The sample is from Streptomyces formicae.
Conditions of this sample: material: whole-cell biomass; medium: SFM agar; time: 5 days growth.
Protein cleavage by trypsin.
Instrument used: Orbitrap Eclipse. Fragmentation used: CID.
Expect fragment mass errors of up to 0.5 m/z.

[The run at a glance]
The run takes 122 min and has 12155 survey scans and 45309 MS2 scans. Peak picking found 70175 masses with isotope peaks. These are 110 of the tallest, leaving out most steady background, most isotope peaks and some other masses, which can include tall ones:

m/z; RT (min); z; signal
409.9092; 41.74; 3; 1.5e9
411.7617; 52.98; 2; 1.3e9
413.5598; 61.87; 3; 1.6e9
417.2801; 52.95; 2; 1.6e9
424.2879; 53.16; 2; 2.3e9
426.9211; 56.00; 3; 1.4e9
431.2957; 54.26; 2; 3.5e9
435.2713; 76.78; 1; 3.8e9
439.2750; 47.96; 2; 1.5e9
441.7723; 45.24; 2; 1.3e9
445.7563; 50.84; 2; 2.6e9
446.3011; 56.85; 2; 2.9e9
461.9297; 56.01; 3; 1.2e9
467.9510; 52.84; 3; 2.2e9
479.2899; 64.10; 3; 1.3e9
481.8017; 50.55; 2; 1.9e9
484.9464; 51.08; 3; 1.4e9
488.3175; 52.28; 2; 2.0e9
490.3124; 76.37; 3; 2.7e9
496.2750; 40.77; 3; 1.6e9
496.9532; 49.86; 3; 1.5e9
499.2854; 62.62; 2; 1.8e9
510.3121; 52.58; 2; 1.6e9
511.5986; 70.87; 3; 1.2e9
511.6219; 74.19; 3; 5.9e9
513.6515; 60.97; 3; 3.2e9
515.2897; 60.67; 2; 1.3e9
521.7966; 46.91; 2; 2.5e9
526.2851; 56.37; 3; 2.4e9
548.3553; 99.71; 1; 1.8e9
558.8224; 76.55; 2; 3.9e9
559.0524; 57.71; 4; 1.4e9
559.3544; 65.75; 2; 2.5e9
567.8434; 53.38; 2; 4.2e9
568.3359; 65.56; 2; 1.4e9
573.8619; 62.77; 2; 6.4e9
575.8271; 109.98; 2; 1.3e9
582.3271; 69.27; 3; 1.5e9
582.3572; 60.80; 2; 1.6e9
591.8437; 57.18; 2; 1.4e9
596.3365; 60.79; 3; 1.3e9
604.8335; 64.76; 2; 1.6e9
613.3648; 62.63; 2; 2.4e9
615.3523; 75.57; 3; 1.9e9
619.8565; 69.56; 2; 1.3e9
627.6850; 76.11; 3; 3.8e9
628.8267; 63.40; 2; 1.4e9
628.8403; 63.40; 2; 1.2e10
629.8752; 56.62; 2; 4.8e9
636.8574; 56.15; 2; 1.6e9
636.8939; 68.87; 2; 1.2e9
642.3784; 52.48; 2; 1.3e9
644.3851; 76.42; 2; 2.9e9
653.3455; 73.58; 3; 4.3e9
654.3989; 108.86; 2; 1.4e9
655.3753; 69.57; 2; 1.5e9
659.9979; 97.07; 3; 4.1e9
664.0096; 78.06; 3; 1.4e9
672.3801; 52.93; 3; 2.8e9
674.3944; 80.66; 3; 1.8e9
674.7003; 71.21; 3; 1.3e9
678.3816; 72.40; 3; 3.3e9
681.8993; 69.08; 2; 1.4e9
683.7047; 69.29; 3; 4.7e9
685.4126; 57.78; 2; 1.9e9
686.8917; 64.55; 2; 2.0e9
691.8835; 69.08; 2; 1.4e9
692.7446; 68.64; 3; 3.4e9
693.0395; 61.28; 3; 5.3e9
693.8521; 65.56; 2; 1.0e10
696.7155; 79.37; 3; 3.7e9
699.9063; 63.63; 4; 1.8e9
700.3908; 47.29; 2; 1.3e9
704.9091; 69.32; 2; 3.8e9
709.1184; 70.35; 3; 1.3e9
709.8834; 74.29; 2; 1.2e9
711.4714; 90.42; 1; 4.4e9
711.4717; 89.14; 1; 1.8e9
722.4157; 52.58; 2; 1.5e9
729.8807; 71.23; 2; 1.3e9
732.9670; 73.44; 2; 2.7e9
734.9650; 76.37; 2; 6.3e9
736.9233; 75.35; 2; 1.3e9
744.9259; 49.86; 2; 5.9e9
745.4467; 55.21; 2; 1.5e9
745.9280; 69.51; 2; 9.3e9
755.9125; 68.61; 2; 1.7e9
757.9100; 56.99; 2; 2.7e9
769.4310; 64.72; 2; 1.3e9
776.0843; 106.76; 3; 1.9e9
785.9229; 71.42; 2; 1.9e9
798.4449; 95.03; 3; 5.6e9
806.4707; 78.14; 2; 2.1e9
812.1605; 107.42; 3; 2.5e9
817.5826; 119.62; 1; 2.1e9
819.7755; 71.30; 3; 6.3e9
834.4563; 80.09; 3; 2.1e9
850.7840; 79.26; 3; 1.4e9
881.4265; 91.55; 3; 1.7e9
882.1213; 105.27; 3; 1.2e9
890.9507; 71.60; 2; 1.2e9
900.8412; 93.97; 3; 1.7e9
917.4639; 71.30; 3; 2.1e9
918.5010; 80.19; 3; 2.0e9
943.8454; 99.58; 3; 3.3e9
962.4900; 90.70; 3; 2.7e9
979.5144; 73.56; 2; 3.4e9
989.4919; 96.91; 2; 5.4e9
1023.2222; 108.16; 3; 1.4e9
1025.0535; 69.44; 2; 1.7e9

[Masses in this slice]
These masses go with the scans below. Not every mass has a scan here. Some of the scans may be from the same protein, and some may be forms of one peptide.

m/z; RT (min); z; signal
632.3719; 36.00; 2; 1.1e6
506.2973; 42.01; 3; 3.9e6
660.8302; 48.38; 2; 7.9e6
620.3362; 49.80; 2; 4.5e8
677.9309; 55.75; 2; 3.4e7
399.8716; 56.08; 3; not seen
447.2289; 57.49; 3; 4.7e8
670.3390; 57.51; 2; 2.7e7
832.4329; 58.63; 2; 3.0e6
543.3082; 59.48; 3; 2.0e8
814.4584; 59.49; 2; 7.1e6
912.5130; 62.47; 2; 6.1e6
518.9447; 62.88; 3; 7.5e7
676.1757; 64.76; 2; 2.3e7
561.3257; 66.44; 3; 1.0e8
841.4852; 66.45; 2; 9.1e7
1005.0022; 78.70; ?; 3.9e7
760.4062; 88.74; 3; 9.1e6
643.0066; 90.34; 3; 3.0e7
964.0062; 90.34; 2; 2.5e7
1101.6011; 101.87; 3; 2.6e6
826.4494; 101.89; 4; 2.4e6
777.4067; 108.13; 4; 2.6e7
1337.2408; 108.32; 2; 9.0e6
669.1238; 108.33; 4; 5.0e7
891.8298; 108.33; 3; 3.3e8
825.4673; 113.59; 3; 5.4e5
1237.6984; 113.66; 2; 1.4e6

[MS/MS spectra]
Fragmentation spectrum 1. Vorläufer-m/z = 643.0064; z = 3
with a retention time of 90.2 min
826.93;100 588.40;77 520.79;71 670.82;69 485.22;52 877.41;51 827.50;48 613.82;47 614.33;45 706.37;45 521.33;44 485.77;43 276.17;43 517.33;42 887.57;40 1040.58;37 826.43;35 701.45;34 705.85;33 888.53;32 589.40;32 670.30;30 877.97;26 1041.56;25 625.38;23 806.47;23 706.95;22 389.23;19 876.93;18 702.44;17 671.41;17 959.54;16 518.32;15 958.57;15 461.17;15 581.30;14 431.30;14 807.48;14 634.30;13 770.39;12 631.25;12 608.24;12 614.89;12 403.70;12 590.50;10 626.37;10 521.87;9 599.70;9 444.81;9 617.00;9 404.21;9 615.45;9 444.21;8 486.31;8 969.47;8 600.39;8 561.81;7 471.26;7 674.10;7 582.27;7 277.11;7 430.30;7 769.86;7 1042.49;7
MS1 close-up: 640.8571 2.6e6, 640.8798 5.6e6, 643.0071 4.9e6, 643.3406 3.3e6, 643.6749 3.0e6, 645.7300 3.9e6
Best match: (+304.21)-M(+15.99)EPQYAWLAQLTR
P(correct): 99%
Identified fragments:
- 276.17: y2
- 389.23: y3
- 444.21: y7++
- 517.33: y4
- 518.32: y4 isotope
- 520.79: b6++
- 561.81: y9++
- 581.30: b2
- 582.27: b2 isotope
- 588.40: y5
- 589.40: y5 isotope
- 613.82: b7++
- 625.38: y10++
- 670.82: b8++
- 674.10: y11++
- 701.45: y6
- 702.44: y6 isotope
- 705.85: b9++
- 769.86: b10++
- 806.47: b4
- 807.48: b4 isotope
- 826.43: b11++
- 877.41: b12++
- 887.57: y7
- 958.57: y8
- 969.47: b5
- 1040.58: b6
- 1041.56: b6 isotope

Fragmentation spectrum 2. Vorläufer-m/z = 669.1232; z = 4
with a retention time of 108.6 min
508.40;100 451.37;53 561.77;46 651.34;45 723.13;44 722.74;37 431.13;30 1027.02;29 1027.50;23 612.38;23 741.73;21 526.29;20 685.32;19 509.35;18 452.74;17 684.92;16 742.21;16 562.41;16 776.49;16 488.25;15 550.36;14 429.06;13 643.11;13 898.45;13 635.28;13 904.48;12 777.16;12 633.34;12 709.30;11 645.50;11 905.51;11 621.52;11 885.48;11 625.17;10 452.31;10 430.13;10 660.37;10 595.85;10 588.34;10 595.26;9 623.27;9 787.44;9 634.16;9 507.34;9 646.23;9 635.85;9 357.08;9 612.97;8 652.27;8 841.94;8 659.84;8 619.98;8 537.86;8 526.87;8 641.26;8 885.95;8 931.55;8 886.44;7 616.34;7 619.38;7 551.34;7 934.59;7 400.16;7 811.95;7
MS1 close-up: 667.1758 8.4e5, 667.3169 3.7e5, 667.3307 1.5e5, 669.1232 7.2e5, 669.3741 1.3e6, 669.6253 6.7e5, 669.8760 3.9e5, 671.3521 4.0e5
Best match: (+304.21)-EINSGVFAFDGQLLADALGK(+304.21)
P(correct): 90%
Identified fragments:
- 451.37: y1
- 452.31: y1 isotope
- 508.40: y2
- 509.35: y2 isotope
- 621.52: y3
- 633.34: a3
- 645.50: y10++
- 776.49: y12++ or b12-H2O++
- 787.44: b5-H2O
- 811.95: y13++
- 841.94: b13++
- 885.48: y14++
- 898.45: b14++
- 904.48: b6
- 1027.02: b17++

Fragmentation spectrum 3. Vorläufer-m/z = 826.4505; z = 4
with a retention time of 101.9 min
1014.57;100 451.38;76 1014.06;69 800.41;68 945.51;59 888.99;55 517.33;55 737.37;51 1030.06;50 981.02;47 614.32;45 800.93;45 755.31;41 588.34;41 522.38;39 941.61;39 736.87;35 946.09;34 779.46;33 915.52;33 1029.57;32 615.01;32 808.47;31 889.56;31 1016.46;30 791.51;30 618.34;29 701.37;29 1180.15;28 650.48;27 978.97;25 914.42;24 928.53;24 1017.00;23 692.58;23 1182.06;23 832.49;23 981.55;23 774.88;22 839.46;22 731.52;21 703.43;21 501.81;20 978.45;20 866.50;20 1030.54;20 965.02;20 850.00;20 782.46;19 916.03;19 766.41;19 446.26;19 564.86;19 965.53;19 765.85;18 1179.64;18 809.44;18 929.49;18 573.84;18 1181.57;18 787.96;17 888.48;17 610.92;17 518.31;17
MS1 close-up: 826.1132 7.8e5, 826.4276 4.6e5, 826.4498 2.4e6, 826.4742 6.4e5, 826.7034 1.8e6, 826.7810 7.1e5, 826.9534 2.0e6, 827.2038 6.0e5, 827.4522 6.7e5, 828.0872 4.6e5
Best match: (+304.21)-IGLDELGGSVDGTVIVVC(+57.02)GDTPLLTGATLR
P(correct): 90%
Identified fragments:
- 517.33: y5
- 518.31: y5 isotope
- 588.34: b3
- 618.34: y6
- 703.43: b4
- 731.52: y7
- 832.49: b5
- 915.52: b16++
- 941.61: y9
- 945.51: b6
- 965.02: b17++
- 1029.57: y20++
- 1179.64: y24++
- 1181.57: b21++

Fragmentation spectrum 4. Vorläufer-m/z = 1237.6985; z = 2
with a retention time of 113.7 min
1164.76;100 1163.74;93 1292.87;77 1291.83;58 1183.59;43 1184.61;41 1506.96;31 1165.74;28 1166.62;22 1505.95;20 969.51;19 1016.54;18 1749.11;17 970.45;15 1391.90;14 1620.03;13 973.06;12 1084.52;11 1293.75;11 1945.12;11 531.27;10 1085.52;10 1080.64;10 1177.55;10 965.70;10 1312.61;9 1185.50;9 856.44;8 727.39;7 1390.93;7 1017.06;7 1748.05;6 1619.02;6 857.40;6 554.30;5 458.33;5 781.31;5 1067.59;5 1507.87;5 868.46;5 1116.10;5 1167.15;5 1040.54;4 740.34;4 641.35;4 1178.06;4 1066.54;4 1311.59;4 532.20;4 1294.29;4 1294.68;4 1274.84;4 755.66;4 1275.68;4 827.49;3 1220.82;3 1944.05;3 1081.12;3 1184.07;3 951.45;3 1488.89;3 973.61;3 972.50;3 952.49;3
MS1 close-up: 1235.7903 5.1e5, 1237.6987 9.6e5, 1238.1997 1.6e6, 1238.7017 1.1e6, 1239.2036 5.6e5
Best match: (+42.01)-TTAQSPVELDVQPTPLALLLLGR
P(correct): 99%
Identified fragments:
- 458.33: y4
- 531.27: b5
- 532.20: b5 isotope
- 554.30: y5-NH3
- 727.39: b7
- 755.66: y7
- 856.44: b8
- 857.40: b8 isotope
- 951.45: b9-H2O
- 965.70: y9
- 969.51: b9
- 973.06: y18++
- 1016.54: y19++
- 1066.54: b10-H2O
- 1067.59: b10-NH3
- 1084.52: b10
- 1163.74: y11
- 1183.59: b11
- 1274.84: y12-NH3
- 1275.68: y12-NH3 isotope
- 1291.83: y12
- 1311.59: b12
- 1390.93: y13
- 1488.89: y14-NH3
- 1505.95: y14
- 1619.02: y15
- 1748.05: y16
- 1944.05: y18

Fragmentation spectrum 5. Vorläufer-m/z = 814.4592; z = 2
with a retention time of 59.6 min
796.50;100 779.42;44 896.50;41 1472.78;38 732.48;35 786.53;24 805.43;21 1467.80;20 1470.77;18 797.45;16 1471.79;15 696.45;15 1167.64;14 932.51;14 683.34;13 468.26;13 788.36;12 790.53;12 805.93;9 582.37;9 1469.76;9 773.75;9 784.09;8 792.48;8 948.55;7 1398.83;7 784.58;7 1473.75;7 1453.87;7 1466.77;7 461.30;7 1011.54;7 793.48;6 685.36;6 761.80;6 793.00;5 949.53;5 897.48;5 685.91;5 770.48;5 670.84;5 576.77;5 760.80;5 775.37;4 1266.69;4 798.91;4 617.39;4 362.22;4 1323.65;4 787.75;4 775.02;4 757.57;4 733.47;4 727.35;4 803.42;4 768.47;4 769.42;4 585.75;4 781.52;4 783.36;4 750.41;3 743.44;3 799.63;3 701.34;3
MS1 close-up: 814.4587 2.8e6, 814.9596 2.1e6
Best match: (+304.21)-GVGVDAEHTIGIR
P(correct): 99%
Identified fragments:
- 362.22: b1
- 461.30: b2
- 617.39: b4
- 696.45: y6
- 732.48: b5
- 733.47: b5 isotope
- 803.42: b6
- 805.43: precursor-H2O++
- 896.50: y8
- 897.48: y8 isotope
- 932.51: b7
- 1011.54: y9
- 1167.64: y11
- 1266.69: y12
- 1453.87: b12

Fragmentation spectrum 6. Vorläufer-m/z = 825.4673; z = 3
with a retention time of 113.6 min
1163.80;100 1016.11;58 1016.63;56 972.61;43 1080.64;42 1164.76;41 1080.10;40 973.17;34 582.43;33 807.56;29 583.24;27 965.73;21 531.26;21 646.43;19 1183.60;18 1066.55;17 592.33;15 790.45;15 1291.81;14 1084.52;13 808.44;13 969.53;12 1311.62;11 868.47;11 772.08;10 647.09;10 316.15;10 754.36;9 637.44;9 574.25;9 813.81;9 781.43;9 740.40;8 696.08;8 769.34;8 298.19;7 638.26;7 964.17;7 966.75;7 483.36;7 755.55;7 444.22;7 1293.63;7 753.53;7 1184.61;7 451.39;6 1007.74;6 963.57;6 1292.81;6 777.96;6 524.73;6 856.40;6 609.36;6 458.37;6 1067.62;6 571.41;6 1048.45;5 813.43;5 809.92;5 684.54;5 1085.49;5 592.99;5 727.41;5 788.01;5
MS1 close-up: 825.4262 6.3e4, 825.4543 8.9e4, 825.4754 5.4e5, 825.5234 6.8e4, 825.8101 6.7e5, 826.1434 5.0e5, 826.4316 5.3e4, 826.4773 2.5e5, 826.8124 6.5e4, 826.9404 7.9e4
The same neutral mass as scan 4, at another charge and at about the same time. The peaks in common include that scan's b11, b12, y4, y9, y11, y12, y18++ and y19++.
Best match: (+42.01)-TTAQSPVELDVQPTPLALLLLGR
P(correct): 99%
Identified fragments:
- 298.19: b3-H2O
- 316.15: b3
- 444.22: b4
- 458.37: y4
- 483.36: y9++
- 531.26: b5
- 571.41: y5
- 582.43: y11++
- 592.33: b11++
- 637.44: y12-H2O++
- 646.43: y12++
- 684.54: y6
- 727.41: b7
- 753.53: y14++
- 809.92: y15++
- 856.40: b8
- 868.47: y8
- 963.57: y18-H2O++
- 965.73: y9
- 966.75: y9 isotope
- 969.53: b9
- 972.61: y18++
- 1016.11: y19++
- 1066.55: b10-H2O
- 1067.62: b10-H2O isotope
- 1080.10: y20++
- 1084.52: b10
- 1085.49: b10 isotope
- 1163.80: y11
- 1164.76: y11 isotope
- 1183.60: b11
- 1184.61: b11 isotope
- 1291.81: y12
- 1292.81: y12 isotope
- 1293.63: b12-H2O
- 1311.62: b12

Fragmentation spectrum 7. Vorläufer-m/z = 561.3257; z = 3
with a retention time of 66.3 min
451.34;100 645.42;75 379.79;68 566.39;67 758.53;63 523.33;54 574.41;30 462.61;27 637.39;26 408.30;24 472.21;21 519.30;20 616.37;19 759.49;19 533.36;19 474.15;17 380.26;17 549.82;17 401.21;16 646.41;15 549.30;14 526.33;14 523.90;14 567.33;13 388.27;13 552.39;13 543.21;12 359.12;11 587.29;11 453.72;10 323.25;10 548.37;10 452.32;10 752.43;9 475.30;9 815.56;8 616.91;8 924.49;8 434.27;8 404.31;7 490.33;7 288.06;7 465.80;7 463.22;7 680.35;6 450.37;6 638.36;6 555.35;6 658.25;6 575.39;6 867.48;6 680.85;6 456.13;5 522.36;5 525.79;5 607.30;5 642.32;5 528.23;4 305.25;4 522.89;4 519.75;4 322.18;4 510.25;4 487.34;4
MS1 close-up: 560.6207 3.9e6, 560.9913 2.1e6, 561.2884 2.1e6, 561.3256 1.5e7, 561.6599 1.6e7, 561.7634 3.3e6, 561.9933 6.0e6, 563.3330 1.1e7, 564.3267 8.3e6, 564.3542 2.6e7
Best match: (+304.21)-VAVAIGDDADK(+304.21)
P(correct): 99%
Identified fragments:
- 379.79: b5++
- 404.31: b1
- 408.30: b6++
- 451.34: y1
- 452.32: y1 isotope
- 462.61: y6++
- 465.80: b7++
- 519.30: y7++
- 523.33: b8++
- 548.37: y2-H2O
- 549.30: y2-NH3
- 549.82: b9-H2O++
- 566.39: y2
- 567.33: y2 isotope
- 574.41: b3
- 575.39: b3 isotope
- 607.30: b10-H2O++
- 616.37: b10++
- 637.39: y3
- 638.36: y3 isotope
- 645.42: b4
- 646.41: b4 isotope
- 752.43: y4
- 758.53: b5
- 759.49: b5 isotope
- 815.56: b6
- 867.48: y5
- 924.49: y6

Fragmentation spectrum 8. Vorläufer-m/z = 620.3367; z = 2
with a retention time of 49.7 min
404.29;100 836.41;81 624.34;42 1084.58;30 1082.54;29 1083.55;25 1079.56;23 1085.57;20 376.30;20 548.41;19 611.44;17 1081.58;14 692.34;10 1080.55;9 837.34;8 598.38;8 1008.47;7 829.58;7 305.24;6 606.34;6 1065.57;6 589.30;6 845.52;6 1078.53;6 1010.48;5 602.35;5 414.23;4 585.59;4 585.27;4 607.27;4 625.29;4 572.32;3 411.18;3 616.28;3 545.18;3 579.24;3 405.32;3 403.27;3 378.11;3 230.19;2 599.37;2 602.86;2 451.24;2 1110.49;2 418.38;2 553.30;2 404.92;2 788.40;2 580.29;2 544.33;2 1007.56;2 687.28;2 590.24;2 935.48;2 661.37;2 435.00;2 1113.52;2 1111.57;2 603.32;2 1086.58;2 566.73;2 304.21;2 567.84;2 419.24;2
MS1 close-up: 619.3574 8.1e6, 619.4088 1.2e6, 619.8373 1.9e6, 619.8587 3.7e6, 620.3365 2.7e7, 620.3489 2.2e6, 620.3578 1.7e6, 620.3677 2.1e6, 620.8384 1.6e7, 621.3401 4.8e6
Best match: (+304.21)-VPDATGYGR
P(correct): 99%
Identified fragments:
- 376.30: a1
- 378.11: y3-NH3
- 404.29: b1
- 553.30: y5
- 598.38: b3-H2O
- 606.34: y6-H2O
- 611.44: precursor-H2O++
- 616.28: b3
- 624.34: y6
- 625.29: y6 isotope
- 788.40: b5
- 836.41: y8
- 837.34: y8 isotope
- 845.52: b6
- 1008.47: b7
- 1065.57: b8

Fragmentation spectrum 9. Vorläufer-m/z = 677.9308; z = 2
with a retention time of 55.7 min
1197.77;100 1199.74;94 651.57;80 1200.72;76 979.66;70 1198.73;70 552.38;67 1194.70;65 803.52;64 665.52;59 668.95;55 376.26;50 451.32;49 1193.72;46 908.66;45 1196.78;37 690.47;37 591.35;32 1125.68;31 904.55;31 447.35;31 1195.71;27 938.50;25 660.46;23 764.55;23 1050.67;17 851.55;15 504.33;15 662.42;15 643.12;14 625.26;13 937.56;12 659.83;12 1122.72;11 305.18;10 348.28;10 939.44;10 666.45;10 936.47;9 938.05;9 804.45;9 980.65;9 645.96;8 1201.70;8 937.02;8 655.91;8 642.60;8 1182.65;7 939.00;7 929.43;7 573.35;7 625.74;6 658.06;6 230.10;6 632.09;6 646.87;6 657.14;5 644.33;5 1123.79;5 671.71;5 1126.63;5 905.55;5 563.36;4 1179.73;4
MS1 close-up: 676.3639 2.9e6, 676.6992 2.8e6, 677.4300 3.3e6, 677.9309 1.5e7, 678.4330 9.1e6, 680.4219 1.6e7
Best match: (+304.21)-AAGSVITK(+304.21)
P(correct): 99%
Identified fragments:
- 348.28: a1
- 376.26: b1
- 447.35: b2
- 451.32: y1
- 504.33: b3
- 552.38: y2
- 563.36: a4
- 573.35: b4-H2O
- 591.35: b4
- 662.42: a5
- 665.52: y3
- 666.45: y3 isotope
- 668.95: precursor-H2O++
- 690.47: b5
- 764.55: y4
- 803.52: b6
- 804.45: b6 isotope
- 851.55: y5
- 904.55: b7
- 905.55: b7 isotope
- 908.66: y6
- 979.66: y7
- 980.65: y7 isotope

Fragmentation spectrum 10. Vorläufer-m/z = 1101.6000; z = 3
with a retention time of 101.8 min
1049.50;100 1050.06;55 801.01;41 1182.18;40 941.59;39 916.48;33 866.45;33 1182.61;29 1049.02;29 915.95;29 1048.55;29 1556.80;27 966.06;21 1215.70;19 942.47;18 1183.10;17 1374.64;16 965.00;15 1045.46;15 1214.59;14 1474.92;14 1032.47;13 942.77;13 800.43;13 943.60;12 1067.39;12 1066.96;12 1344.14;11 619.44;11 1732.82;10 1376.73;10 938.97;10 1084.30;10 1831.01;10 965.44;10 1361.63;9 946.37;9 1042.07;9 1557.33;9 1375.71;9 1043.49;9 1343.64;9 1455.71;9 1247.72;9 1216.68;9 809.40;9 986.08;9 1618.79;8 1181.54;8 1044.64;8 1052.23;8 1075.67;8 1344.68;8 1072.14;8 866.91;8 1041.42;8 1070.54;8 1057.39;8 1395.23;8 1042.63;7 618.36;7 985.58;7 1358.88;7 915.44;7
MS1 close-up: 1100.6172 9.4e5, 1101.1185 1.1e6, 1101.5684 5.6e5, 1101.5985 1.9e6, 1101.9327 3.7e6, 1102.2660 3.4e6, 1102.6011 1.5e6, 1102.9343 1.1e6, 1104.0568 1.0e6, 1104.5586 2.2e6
Same neutral mass as scan 3, at another charge and at about the same time. The peaks in common include scan 3's b16++, b17++, b21++, y6 and y9.
Best match: (+304.21)-IGLDELGGSVDGTVIVVC(+57.02)GDTPLLTGATLR
P(correct): 60%
Other contenders: none of these (prob. 40%)
Identified fragments:
- 618.36: y6
- 866.45: b15++
- 915.95: b16++
- 941.59: y9
- 942.47: y9 isotope
- 965.00: b17++
- 985.58: b7-NH3
- 1041.42: b8-H2O
- 1045.46: b18++
- 1181.54: b21++
- 1214.59: y12
- 1343.64: b24++ or b11-NH3
- 1374.64: y13
- 1375.71: y13 isotope
- 1455.71: y14-H2O

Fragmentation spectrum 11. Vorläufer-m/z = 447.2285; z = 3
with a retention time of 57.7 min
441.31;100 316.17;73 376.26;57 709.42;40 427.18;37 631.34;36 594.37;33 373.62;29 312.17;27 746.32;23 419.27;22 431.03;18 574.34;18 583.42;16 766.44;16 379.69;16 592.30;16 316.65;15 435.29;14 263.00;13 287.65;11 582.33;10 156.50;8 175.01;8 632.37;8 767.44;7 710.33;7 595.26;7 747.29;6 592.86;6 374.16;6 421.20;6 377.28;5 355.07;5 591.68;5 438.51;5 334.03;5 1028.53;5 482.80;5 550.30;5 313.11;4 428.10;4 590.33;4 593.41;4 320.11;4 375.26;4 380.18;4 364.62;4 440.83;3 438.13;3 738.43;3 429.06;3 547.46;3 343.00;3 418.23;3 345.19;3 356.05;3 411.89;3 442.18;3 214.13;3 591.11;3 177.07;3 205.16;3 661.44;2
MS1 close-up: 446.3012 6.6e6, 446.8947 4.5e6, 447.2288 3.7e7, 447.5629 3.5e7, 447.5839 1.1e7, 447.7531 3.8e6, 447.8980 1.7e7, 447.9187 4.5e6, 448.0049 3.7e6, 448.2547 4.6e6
Best match: (+304.21)-AAFDGFDHR
P(correct): 99%
Identified fragments:
- 214.13: y3++
- 287.65: y4++
- 312.17: y2
- 316.17: y5++
- 373.62: y6++
- 376.26: b1
- 377.28: b1 isotope
- 419.27: a2
- 427.18: y3
- 428.10: y3 isotope
- 441.31: precursor-H2O+++
- 482.80: y8++
- 574.34: y4 or b8-H2O++
- 583.42: b8++
- 594.37: b3
- 595.26: b3 isotope
- 631.34: y5
- 632.37: y5 isotope
- 709.42: b4
- 710.33: b4 isotope
- 746.32: y6
- 747.29: y6 isotope
- 766.44: b5
- 767.44: b5 isotope
- 1028.53: b7

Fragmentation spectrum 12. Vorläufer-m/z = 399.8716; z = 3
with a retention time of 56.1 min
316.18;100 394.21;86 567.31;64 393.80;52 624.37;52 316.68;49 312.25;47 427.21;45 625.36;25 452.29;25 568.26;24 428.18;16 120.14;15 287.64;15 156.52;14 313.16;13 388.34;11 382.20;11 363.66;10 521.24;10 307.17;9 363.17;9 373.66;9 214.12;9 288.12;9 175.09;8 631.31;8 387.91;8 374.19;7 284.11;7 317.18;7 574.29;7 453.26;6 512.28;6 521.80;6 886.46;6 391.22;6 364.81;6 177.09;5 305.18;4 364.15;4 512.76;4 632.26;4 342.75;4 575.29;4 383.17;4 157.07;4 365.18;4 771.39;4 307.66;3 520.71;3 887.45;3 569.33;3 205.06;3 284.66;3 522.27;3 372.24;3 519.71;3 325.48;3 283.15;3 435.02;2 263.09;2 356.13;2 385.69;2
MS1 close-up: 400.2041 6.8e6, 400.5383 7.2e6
Against scan 11, this peptide measures about 142.07 Da lighter. Recurring here: that scan's y2, y3, y3++, y4++, y5, y5++ and y6++. Shifted by that mass, divided by the ion's charge: scan 11's b3 to 452.29 (b1 here), b4 to 567.31 (b2 here), b5 to 624.37 (b3 here), b7 to 886.46 (b5 here), b8++ to 512.28 (b6++ here).
Best match: (+304.21)-FDGFDHR
P(correct): 99%
Identified fragments:
- 120.14: imm(F)
- 156.52: y2++
- 175.09: y1
- 214.12: y3++
- 287.64: y4++
- 307.17: y5-H2O++
- 312.25: y2
- 316.18: y5++
- 373.66: y6++
- 394.21: precursor-H2O+++
- 427.21: y3
- 428.18: y3 isotope
- 452.29: b1
- 453.26: b1 isotope
- 512.28: b6++
- 567.31: b2
- 568.26: b2 isotope
- 574.29: y4
- 624.37: b3
- 625.36: b3 isotope
- 631.31: y5
- 632.26: y5 isotope
- 771.39: b4
- 886.46: b5
- 887.45: b5 isotope

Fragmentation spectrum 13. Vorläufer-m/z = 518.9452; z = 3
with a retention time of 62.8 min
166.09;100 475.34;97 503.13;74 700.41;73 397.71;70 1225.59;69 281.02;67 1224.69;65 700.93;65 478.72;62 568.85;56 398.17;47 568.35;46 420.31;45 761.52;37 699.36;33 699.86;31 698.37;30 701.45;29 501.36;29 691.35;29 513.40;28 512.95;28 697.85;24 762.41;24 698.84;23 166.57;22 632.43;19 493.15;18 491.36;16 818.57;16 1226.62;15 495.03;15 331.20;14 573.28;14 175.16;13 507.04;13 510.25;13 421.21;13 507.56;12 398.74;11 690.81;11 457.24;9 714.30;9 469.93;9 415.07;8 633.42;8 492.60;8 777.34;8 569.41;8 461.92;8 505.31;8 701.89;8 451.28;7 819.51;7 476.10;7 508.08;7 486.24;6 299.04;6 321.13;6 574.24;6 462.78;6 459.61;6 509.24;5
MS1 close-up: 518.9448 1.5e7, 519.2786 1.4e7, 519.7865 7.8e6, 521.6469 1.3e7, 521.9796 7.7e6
Best match: (+304.21)-DVLEGFSGDRR
P(correct): 99%
Identified fragments:
- 166.09: y2++
- 175.16: y1
- 331.20: y2
- 397.71: y7++
- 420.31: b1
- 421.21: b1 isotope
- 486.24: y4-NH3
- 491.36: a2
- 501.36: b2-H2O
- 503.13: y4
- 513.40: precursor-H2O+++
- 568.35: y10++
- 632.43: b3
- 633.42: b3 isotope
- 691.35: b10++
- 761.52: b4
- 777.34: y7-NH3
- 818.57: b5
- 819.51: b5 isotope
- 1224.69: b9

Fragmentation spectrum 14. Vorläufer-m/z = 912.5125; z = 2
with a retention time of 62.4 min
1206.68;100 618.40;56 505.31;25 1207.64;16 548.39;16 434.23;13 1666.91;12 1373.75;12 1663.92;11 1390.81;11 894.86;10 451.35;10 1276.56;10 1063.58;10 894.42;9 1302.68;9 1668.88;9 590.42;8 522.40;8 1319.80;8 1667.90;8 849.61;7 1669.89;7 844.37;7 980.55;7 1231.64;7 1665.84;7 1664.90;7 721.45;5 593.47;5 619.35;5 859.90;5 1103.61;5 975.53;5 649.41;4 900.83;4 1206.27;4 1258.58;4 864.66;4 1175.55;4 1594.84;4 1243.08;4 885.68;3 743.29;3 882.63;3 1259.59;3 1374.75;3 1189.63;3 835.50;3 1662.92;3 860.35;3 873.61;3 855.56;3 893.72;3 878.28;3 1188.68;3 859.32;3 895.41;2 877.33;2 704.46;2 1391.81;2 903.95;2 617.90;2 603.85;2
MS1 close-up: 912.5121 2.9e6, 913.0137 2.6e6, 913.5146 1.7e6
Best match: (+304.21)-EAIPEMQQAAK(+304.21)
P(correct): 99%
Identified fragments:
- 434.23: b1
- 451.35: y1
- 505.31: b2
- 522.40: y2
- 590.42: a3
- 593.47: y3
- 603.85: y8++
- 618.40: b3
- 619.35: b3 isotope
- 704.46: y4-NH3
- 721.45: y4
- 844.37: b5
- 849.61: y5
- 975.53: b6
- 980.55: y6
- 1103.61: b7
- 1188.68: y8-H2O
- 1189.63: y8-NH3
- 1206.68: y8
- 1207.64: y8 isotope
- 1231.64: b8
- 1302.68: b9
- 1319.80: y9
- 1373.75: b10
- 1374.75: b10 isotope
- 1390.81: y10
- 1391.81: y10 isotope

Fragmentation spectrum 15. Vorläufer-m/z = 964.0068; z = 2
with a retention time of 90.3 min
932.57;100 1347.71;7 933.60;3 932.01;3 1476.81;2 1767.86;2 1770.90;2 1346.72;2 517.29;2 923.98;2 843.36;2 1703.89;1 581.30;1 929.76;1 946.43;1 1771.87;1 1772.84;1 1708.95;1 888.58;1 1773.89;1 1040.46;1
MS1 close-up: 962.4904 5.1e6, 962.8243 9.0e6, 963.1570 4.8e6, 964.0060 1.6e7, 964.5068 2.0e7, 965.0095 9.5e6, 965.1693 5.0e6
Same neutral mass as scan 1, in a different charge state and at about the same time. The peaks in common include scan 1's b2, b6 and y4.
Best match: (+304.21)-M(+15.99)EPQYAWLAQLTR
P(correct): 90%
Identified fragments:
- 517.29: y4
- 581.30: b2
- 1040.46: b6

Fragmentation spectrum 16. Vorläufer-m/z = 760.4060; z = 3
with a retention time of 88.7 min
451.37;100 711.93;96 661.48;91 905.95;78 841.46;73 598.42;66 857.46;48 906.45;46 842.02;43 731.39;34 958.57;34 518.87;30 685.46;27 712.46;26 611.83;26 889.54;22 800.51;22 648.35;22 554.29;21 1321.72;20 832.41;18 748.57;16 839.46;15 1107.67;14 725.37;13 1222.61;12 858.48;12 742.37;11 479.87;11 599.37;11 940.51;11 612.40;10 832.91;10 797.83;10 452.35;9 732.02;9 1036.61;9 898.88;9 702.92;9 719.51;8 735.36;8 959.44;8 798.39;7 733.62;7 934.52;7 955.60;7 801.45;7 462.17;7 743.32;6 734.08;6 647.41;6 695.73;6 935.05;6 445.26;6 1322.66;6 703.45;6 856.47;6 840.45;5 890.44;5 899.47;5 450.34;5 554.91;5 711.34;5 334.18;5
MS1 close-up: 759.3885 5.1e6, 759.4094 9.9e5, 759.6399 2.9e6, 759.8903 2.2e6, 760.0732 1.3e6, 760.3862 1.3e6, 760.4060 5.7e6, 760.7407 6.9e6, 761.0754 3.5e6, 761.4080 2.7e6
Best match: (+304.21)-DEVIQFADVTGDSFK(+304.21)
P(correct): 99%
Identified fragments:
- 445.26: b5++
- 451.37: y1
- 452.35: y1 isotope
- 479.87: y6++
- 518.87: b6++
- 554.29: b7++
- 598.42: y2
- 599.37: y2 isotope
- 611.83: b8++
- 648.35: b3
- 661.48: b9++
- 685.46: y3
- 702.92: b10-H2O++
- 711.93: b10++
- 731.39: b11-H2O++
- 797.83: b12++
- 800.51: y4
- 801.45: y4 isotope
- 832.41: b13-H2O++
- 839.46: y5-H2O
- 841.46: b13++
- 857.46: y5
- 858.48: y5 isotope
- 889.54: b5
- 890.44: b5 isotope
- 905.95: b14-H2O++
- 940.51: y6-H2O
- 958.57: y6
- 959.44: y6 isotope
- 1036.61: b6
- 1107.67: b7
- 1222.61: b8
- 1321.72: b9
- 1322.66: b9 isotope

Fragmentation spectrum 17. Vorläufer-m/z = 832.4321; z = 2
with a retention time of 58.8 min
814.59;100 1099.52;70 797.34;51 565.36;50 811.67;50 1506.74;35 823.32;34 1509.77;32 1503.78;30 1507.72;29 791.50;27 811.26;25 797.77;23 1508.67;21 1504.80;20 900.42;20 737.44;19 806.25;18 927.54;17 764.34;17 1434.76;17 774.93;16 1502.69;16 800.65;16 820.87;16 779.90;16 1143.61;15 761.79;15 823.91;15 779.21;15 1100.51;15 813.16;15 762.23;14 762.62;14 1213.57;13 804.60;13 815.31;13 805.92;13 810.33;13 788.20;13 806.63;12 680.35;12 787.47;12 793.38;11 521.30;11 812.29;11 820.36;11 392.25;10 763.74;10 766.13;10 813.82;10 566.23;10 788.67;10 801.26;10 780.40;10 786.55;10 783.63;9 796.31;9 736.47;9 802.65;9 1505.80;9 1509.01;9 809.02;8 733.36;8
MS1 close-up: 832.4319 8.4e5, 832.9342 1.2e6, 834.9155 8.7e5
Best match: (+304.21)-SEGWYGDNK(+304.21)
P(correct): 99%
Identified fragments:
- 392.25: b1
- 521.30: b2
- 565.36: y2
- 566.23: y2 isotope
- 680.35: y3
- 737.44: y4
- 764.34: b4
- 823.32: precursor-H2O++
- 900.42: y5
- 927.54: b5
- 1099.52: b7
- 1100.51: b7 isotope
- 1143.61: y7
- 1213.57: b8

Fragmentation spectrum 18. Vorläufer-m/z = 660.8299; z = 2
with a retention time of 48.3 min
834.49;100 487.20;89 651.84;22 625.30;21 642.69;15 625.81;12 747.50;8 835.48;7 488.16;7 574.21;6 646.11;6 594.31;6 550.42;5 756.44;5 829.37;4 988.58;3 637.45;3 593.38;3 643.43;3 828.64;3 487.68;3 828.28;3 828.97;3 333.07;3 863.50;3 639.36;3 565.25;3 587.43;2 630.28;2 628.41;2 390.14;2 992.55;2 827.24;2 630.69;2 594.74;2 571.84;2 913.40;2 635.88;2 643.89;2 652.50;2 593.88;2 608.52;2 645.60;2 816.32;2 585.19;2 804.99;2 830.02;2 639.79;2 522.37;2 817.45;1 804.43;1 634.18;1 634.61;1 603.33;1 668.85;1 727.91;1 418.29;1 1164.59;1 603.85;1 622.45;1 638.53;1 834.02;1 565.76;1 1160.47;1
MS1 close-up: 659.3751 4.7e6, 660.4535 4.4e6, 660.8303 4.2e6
Best match: (+304.21)-LSGNASPGPGC(+57.02)
P(correct): 99%
Identified fragments:
- 333.07: y3
- 390.14: y4
- 487.20: y5
- 574.21: y6
- 651.84: precursor-H2O++
- 747.50: b5
- 834.49: b6
- 835.48: b6 isotope
- 988.58: b8

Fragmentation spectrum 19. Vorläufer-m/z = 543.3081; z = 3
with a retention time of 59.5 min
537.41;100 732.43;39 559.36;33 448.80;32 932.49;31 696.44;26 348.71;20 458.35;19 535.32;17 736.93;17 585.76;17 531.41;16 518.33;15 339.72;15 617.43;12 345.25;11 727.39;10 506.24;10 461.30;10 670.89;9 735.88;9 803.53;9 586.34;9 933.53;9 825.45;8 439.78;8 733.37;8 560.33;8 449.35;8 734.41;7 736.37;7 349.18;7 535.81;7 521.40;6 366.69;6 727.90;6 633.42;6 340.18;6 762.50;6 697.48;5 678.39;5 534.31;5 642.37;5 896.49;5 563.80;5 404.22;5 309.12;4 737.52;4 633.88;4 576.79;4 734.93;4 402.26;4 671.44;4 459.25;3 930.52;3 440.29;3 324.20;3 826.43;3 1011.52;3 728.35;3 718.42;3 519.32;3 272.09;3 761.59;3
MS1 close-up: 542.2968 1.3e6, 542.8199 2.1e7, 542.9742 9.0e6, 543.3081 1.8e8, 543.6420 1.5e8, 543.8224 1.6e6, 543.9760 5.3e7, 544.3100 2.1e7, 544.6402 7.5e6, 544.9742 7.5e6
Same neutral mass as scan 5, in a different charge state and at about the same time. Recurring here: that scan's b2, b4, b5, b6, b7, y6, y8 and y9.
Best match: (+304.21)-GVGVDAEHTIGIR
P(correct): 99%
Identified fragments:
- 339.72: y6-H2O++
- 345.25: y3
- 348.71: y6++
- 402.26: b6++
- 439.78: y8-H2O++
- 448.80: y8++
- 458.35: y4
- 459.25: y4 isotope
- 461.30: b2
- 506.24: y9++
- 518.33: b3
- 519.32: b3 isotope
- 535.32: b8++
- 537.41: precursor-H2O+++
- 559.36: y5
- 560.33: y5 isotope
- 585.76: b9++
- 617.43: b4
- 642.37: b10++
- 670.89: b11++
- 678.39: y6-H2O
- 696.44: y6
- 697.48: y6 isotope
- 727.39: b12++
- 732.43: b5
- 733.37: b5 isotope
- 803.53: b6
- 825.45: y7
- 826.43: y7 isotope
- 896.49: y8
- 932.49: b7
- 933.53: b7 isotope
- 1011.52: y9

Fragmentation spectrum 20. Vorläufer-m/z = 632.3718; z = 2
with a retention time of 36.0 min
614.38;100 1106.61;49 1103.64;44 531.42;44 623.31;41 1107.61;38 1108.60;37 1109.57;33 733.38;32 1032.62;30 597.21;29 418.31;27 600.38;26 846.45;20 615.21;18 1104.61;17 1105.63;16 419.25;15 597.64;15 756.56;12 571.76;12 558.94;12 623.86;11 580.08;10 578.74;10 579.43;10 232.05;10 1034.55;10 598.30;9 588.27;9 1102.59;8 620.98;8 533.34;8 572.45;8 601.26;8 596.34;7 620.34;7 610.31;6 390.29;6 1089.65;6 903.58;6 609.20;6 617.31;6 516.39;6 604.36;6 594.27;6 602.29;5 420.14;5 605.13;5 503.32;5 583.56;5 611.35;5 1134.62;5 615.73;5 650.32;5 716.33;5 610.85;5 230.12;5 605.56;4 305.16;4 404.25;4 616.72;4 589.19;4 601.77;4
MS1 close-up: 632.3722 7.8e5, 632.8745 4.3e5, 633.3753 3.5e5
Best match: not identified

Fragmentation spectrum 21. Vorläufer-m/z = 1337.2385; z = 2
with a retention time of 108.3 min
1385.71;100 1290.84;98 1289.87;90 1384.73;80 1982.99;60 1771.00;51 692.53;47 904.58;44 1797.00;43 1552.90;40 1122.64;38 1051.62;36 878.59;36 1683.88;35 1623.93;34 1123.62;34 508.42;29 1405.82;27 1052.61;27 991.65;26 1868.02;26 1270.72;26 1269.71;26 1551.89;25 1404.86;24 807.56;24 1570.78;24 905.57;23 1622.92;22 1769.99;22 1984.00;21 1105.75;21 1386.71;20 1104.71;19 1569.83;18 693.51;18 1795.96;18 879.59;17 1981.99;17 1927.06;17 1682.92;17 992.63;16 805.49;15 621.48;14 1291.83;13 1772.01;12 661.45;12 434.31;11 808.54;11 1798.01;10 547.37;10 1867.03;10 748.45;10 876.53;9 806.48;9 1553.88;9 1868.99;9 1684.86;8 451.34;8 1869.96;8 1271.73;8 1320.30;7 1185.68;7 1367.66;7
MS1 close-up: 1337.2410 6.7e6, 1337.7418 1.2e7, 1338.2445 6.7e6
The same neutral mass as scan 2, in a different charge state and at about the same time. The peaks in common include scan 2's b6, y1, y2 and y3.
Best match: (+304.21)-EINSGVFAFDGQLLADALGK(+304.21)
P(correct): 99%
Identified fragments:
- 434.31: b1
- 451.34: y1
- 508.42: y2
- 547.37: b2
- 621.48: y3
- 661.45: b3
- 692.53: y4
- 693.51: y4 isotope
- 748.45: b4
- 805.49: b5
- 806.48: b5 isotope
- 807.56: y5
- 808.54: y5 isotope
- 876.53: a6
- 878.59: y6
- 879.59: y6 isotope
- 904.58: b6
- 905.57: b6 isotope
- 991.65: y7
- 992.63: y7 isotope
- 1051.62: b7
- 1052.61: b7 isotope
- 1104.71: y8
- 1105.75: b8-NH3
- 1122.64: b8
- 1123.62: b8 isotope
- 1269.71: b9
- 1270.72: b9 isotope
- 1289.87: y10
- 1367.66: b10-NH3
- 1384.73: b10
- 1404.86: y11
- 1405.82: y11 isotope
- 1551.89: y12
- 1569.83: b12
- 1622.92: y13
- 1682.92: b13
- 1769.99: y14
- 1795.96: b14
- 1867.03: b15
- 1981.99: b16

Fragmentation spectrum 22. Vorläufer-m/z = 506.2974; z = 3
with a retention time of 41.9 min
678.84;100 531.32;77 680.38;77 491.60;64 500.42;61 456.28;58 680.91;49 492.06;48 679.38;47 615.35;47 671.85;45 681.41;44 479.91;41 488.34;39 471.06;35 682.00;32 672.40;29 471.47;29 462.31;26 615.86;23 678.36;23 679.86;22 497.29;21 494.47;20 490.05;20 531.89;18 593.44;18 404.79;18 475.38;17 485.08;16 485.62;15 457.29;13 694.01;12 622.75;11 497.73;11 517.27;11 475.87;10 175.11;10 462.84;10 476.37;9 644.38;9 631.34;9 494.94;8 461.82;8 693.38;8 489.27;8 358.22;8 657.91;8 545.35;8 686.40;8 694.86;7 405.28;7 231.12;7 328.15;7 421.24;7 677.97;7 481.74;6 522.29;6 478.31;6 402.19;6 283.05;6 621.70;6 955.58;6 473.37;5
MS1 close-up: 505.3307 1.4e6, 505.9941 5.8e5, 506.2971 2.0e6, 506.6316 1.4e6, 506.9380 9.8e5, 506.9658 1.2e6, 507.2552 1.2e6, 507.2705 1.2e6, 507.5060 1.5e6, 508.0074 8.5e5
Best match: (+304.21)-RTPTATEPAIR
P(correct): 95%
Identified fragments:
- 175.11: y1
- 231.12: b1++
- 456.28: y4
- 457.29: y4 isotope
- 478.31: y9++
- 500.42: precursor-H2O+++
- 522.29: b7-H2O++
- 531.32: b7++
- 545.35: b2-NH3
- 615.35: b9++
- 631.34: a3
- 671.85: b10++
- 686.40: y6
- 955.58: y9

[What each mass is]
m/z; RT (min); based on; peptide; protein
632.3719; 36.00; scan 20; unknown; -
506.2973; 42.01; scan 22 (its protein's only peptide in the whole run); (+304.21)-RTPTATEPAIR; histidine kinase (A0A291Q1P7) (rests on one peptide)
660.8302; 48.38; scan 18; (+304.21)-LSGNASPGPGC(+57.02); Low molecular weight antigen MTB12-like C-terminal domain-containing protein (A0A291Q5A2)
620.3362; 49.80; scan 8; (+304.21)-VPDATGYGR; glmU
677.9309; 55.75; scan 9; (+304.21)-AAGSVITK(+304.21); glmU
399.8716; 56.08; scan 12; (+304.21)-FDGFDHR; phosphoserine phosphatase (A0A291Q4J3)
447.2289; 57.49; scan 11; (+304.21)-AAFDGFDHR; phosphoserine phosphatase (A0A291Q4J3)
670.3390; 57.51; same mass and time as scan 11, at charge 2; (+304.21)-AAFDGFDHR; phosphoserine phosphatase (A0A291Q4J3)
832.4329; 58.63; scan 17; (+304.21)-SEGWYGDNK(+304.21); phosphoserine phosphatase (A0A291Q4J3)
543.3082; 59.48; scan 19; (+304.21)-GVGVDAEHTIGIR; phosphoserine phosphatase (A0A291Q4J3)
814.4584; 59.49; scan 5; (+304.21)-GVGVDAEHTIGIR; phosphoserine phosphatase (A0A291Q4J3)
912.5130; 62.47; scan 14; (+304.21)-EAIPEMQQAAK(+304.21); Tellurium resistance protein (A0A291QIN6)
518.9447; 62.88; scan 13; (+304.21)-DVLEGFSGDRR; Low molecular weight antigen MTB12-like C-terminal domain-containing protein (A0A291Q5A2)
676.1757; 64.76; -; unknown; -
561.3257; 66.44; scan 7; (+304.21)-VAVAIGDDADK(+304.21); Tellurium resistance protein (A0A291QIN6)
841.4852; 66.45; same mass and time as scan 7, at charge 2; (+304.21)-VAVAIGDDADK(+304.21); Tellurium resistance protein (A0A291QIN6)
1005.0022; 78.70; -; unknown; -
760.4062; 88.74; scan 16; (+304.21)-DEVIQFADVTGDSFK(+304.21); nadA
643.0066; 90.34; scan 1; (+304.21)-M(+15.99)EPQYAWLAQLTR; phosphoserine phosphatase (A0A291Q4J3)
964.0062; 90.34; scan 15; (+304.21)-M(+15.99)EPQYAWLAQLTR; phosphoserine phosphatase (A0A291Q4J3)
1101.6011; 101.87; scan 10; (+304.21)-IGLDELGGSVDGTVIVVC(+57.02)GDTPLLTGATLR (uncertain); glmU, if the peptide is right
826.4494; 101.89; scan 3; (+304.21)-IGLDELGGSVDGTVIVVC(+57.02)GDTPLLTGATLR; glmU
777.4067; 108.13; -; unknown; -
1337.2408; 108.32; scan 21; (+304.21)-EINSGVFAFDGQLLADALGK(+304.21); glmU
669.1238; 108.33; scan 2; (+304.21)-EINSGVFAFDGQLLADALGK(+304.21); glmU
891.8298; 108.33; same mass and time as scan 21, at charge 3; (+304.21)-EINSGVFAFDGQLLADALGK(+304.21); glmU
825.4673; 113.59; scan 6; (+42.01)-TTAQSPVELDVQPTPLALLLLGR; nadA
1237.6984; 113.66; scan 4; (+42.01)-TTAQSPVELDVQPTPLALLLLGR; nadA

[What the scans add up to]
- Scans 1, 5, 11, 12, 15, 17 and 19: 5 peptides of phosphoserine phosphatase (KY5_1405c, A0A291Q4J3). These scans cover residues 47-55, 165-173, 175-187 and 262-274 of its 434 residues.
- Scans 2, 3, 8, 9 and 21: 4 peptides of Bifunctional protein GlmU (glmU, A0A291Q9N7). These scans cover residues 72-101, 121-129, 157-176 and 411-418 of its 463 residues. Scan 10 may belong here too.
- Scans 4, 6 and 16: 2 peptides of Quinolinate synthase (nadA, A0A291Q6P4). These scans cover residues 2-24 and 73-87 of its 395 residues.
- Scans 7 and 14: 2 peptides of Tellurium resistance protein (KY5_6287, A0A291QIN6). These scans cover residues 48-58 and 158-168 of its 234 residues.
- Scans 13 and 18: 2 peptides of Low molecular weight antigen MTB12-like C-terminal domain-containing protein (KY5_1647c, A0A291Q5A2). These scans cover residues 139-149 and 209-219 of its 219 residues.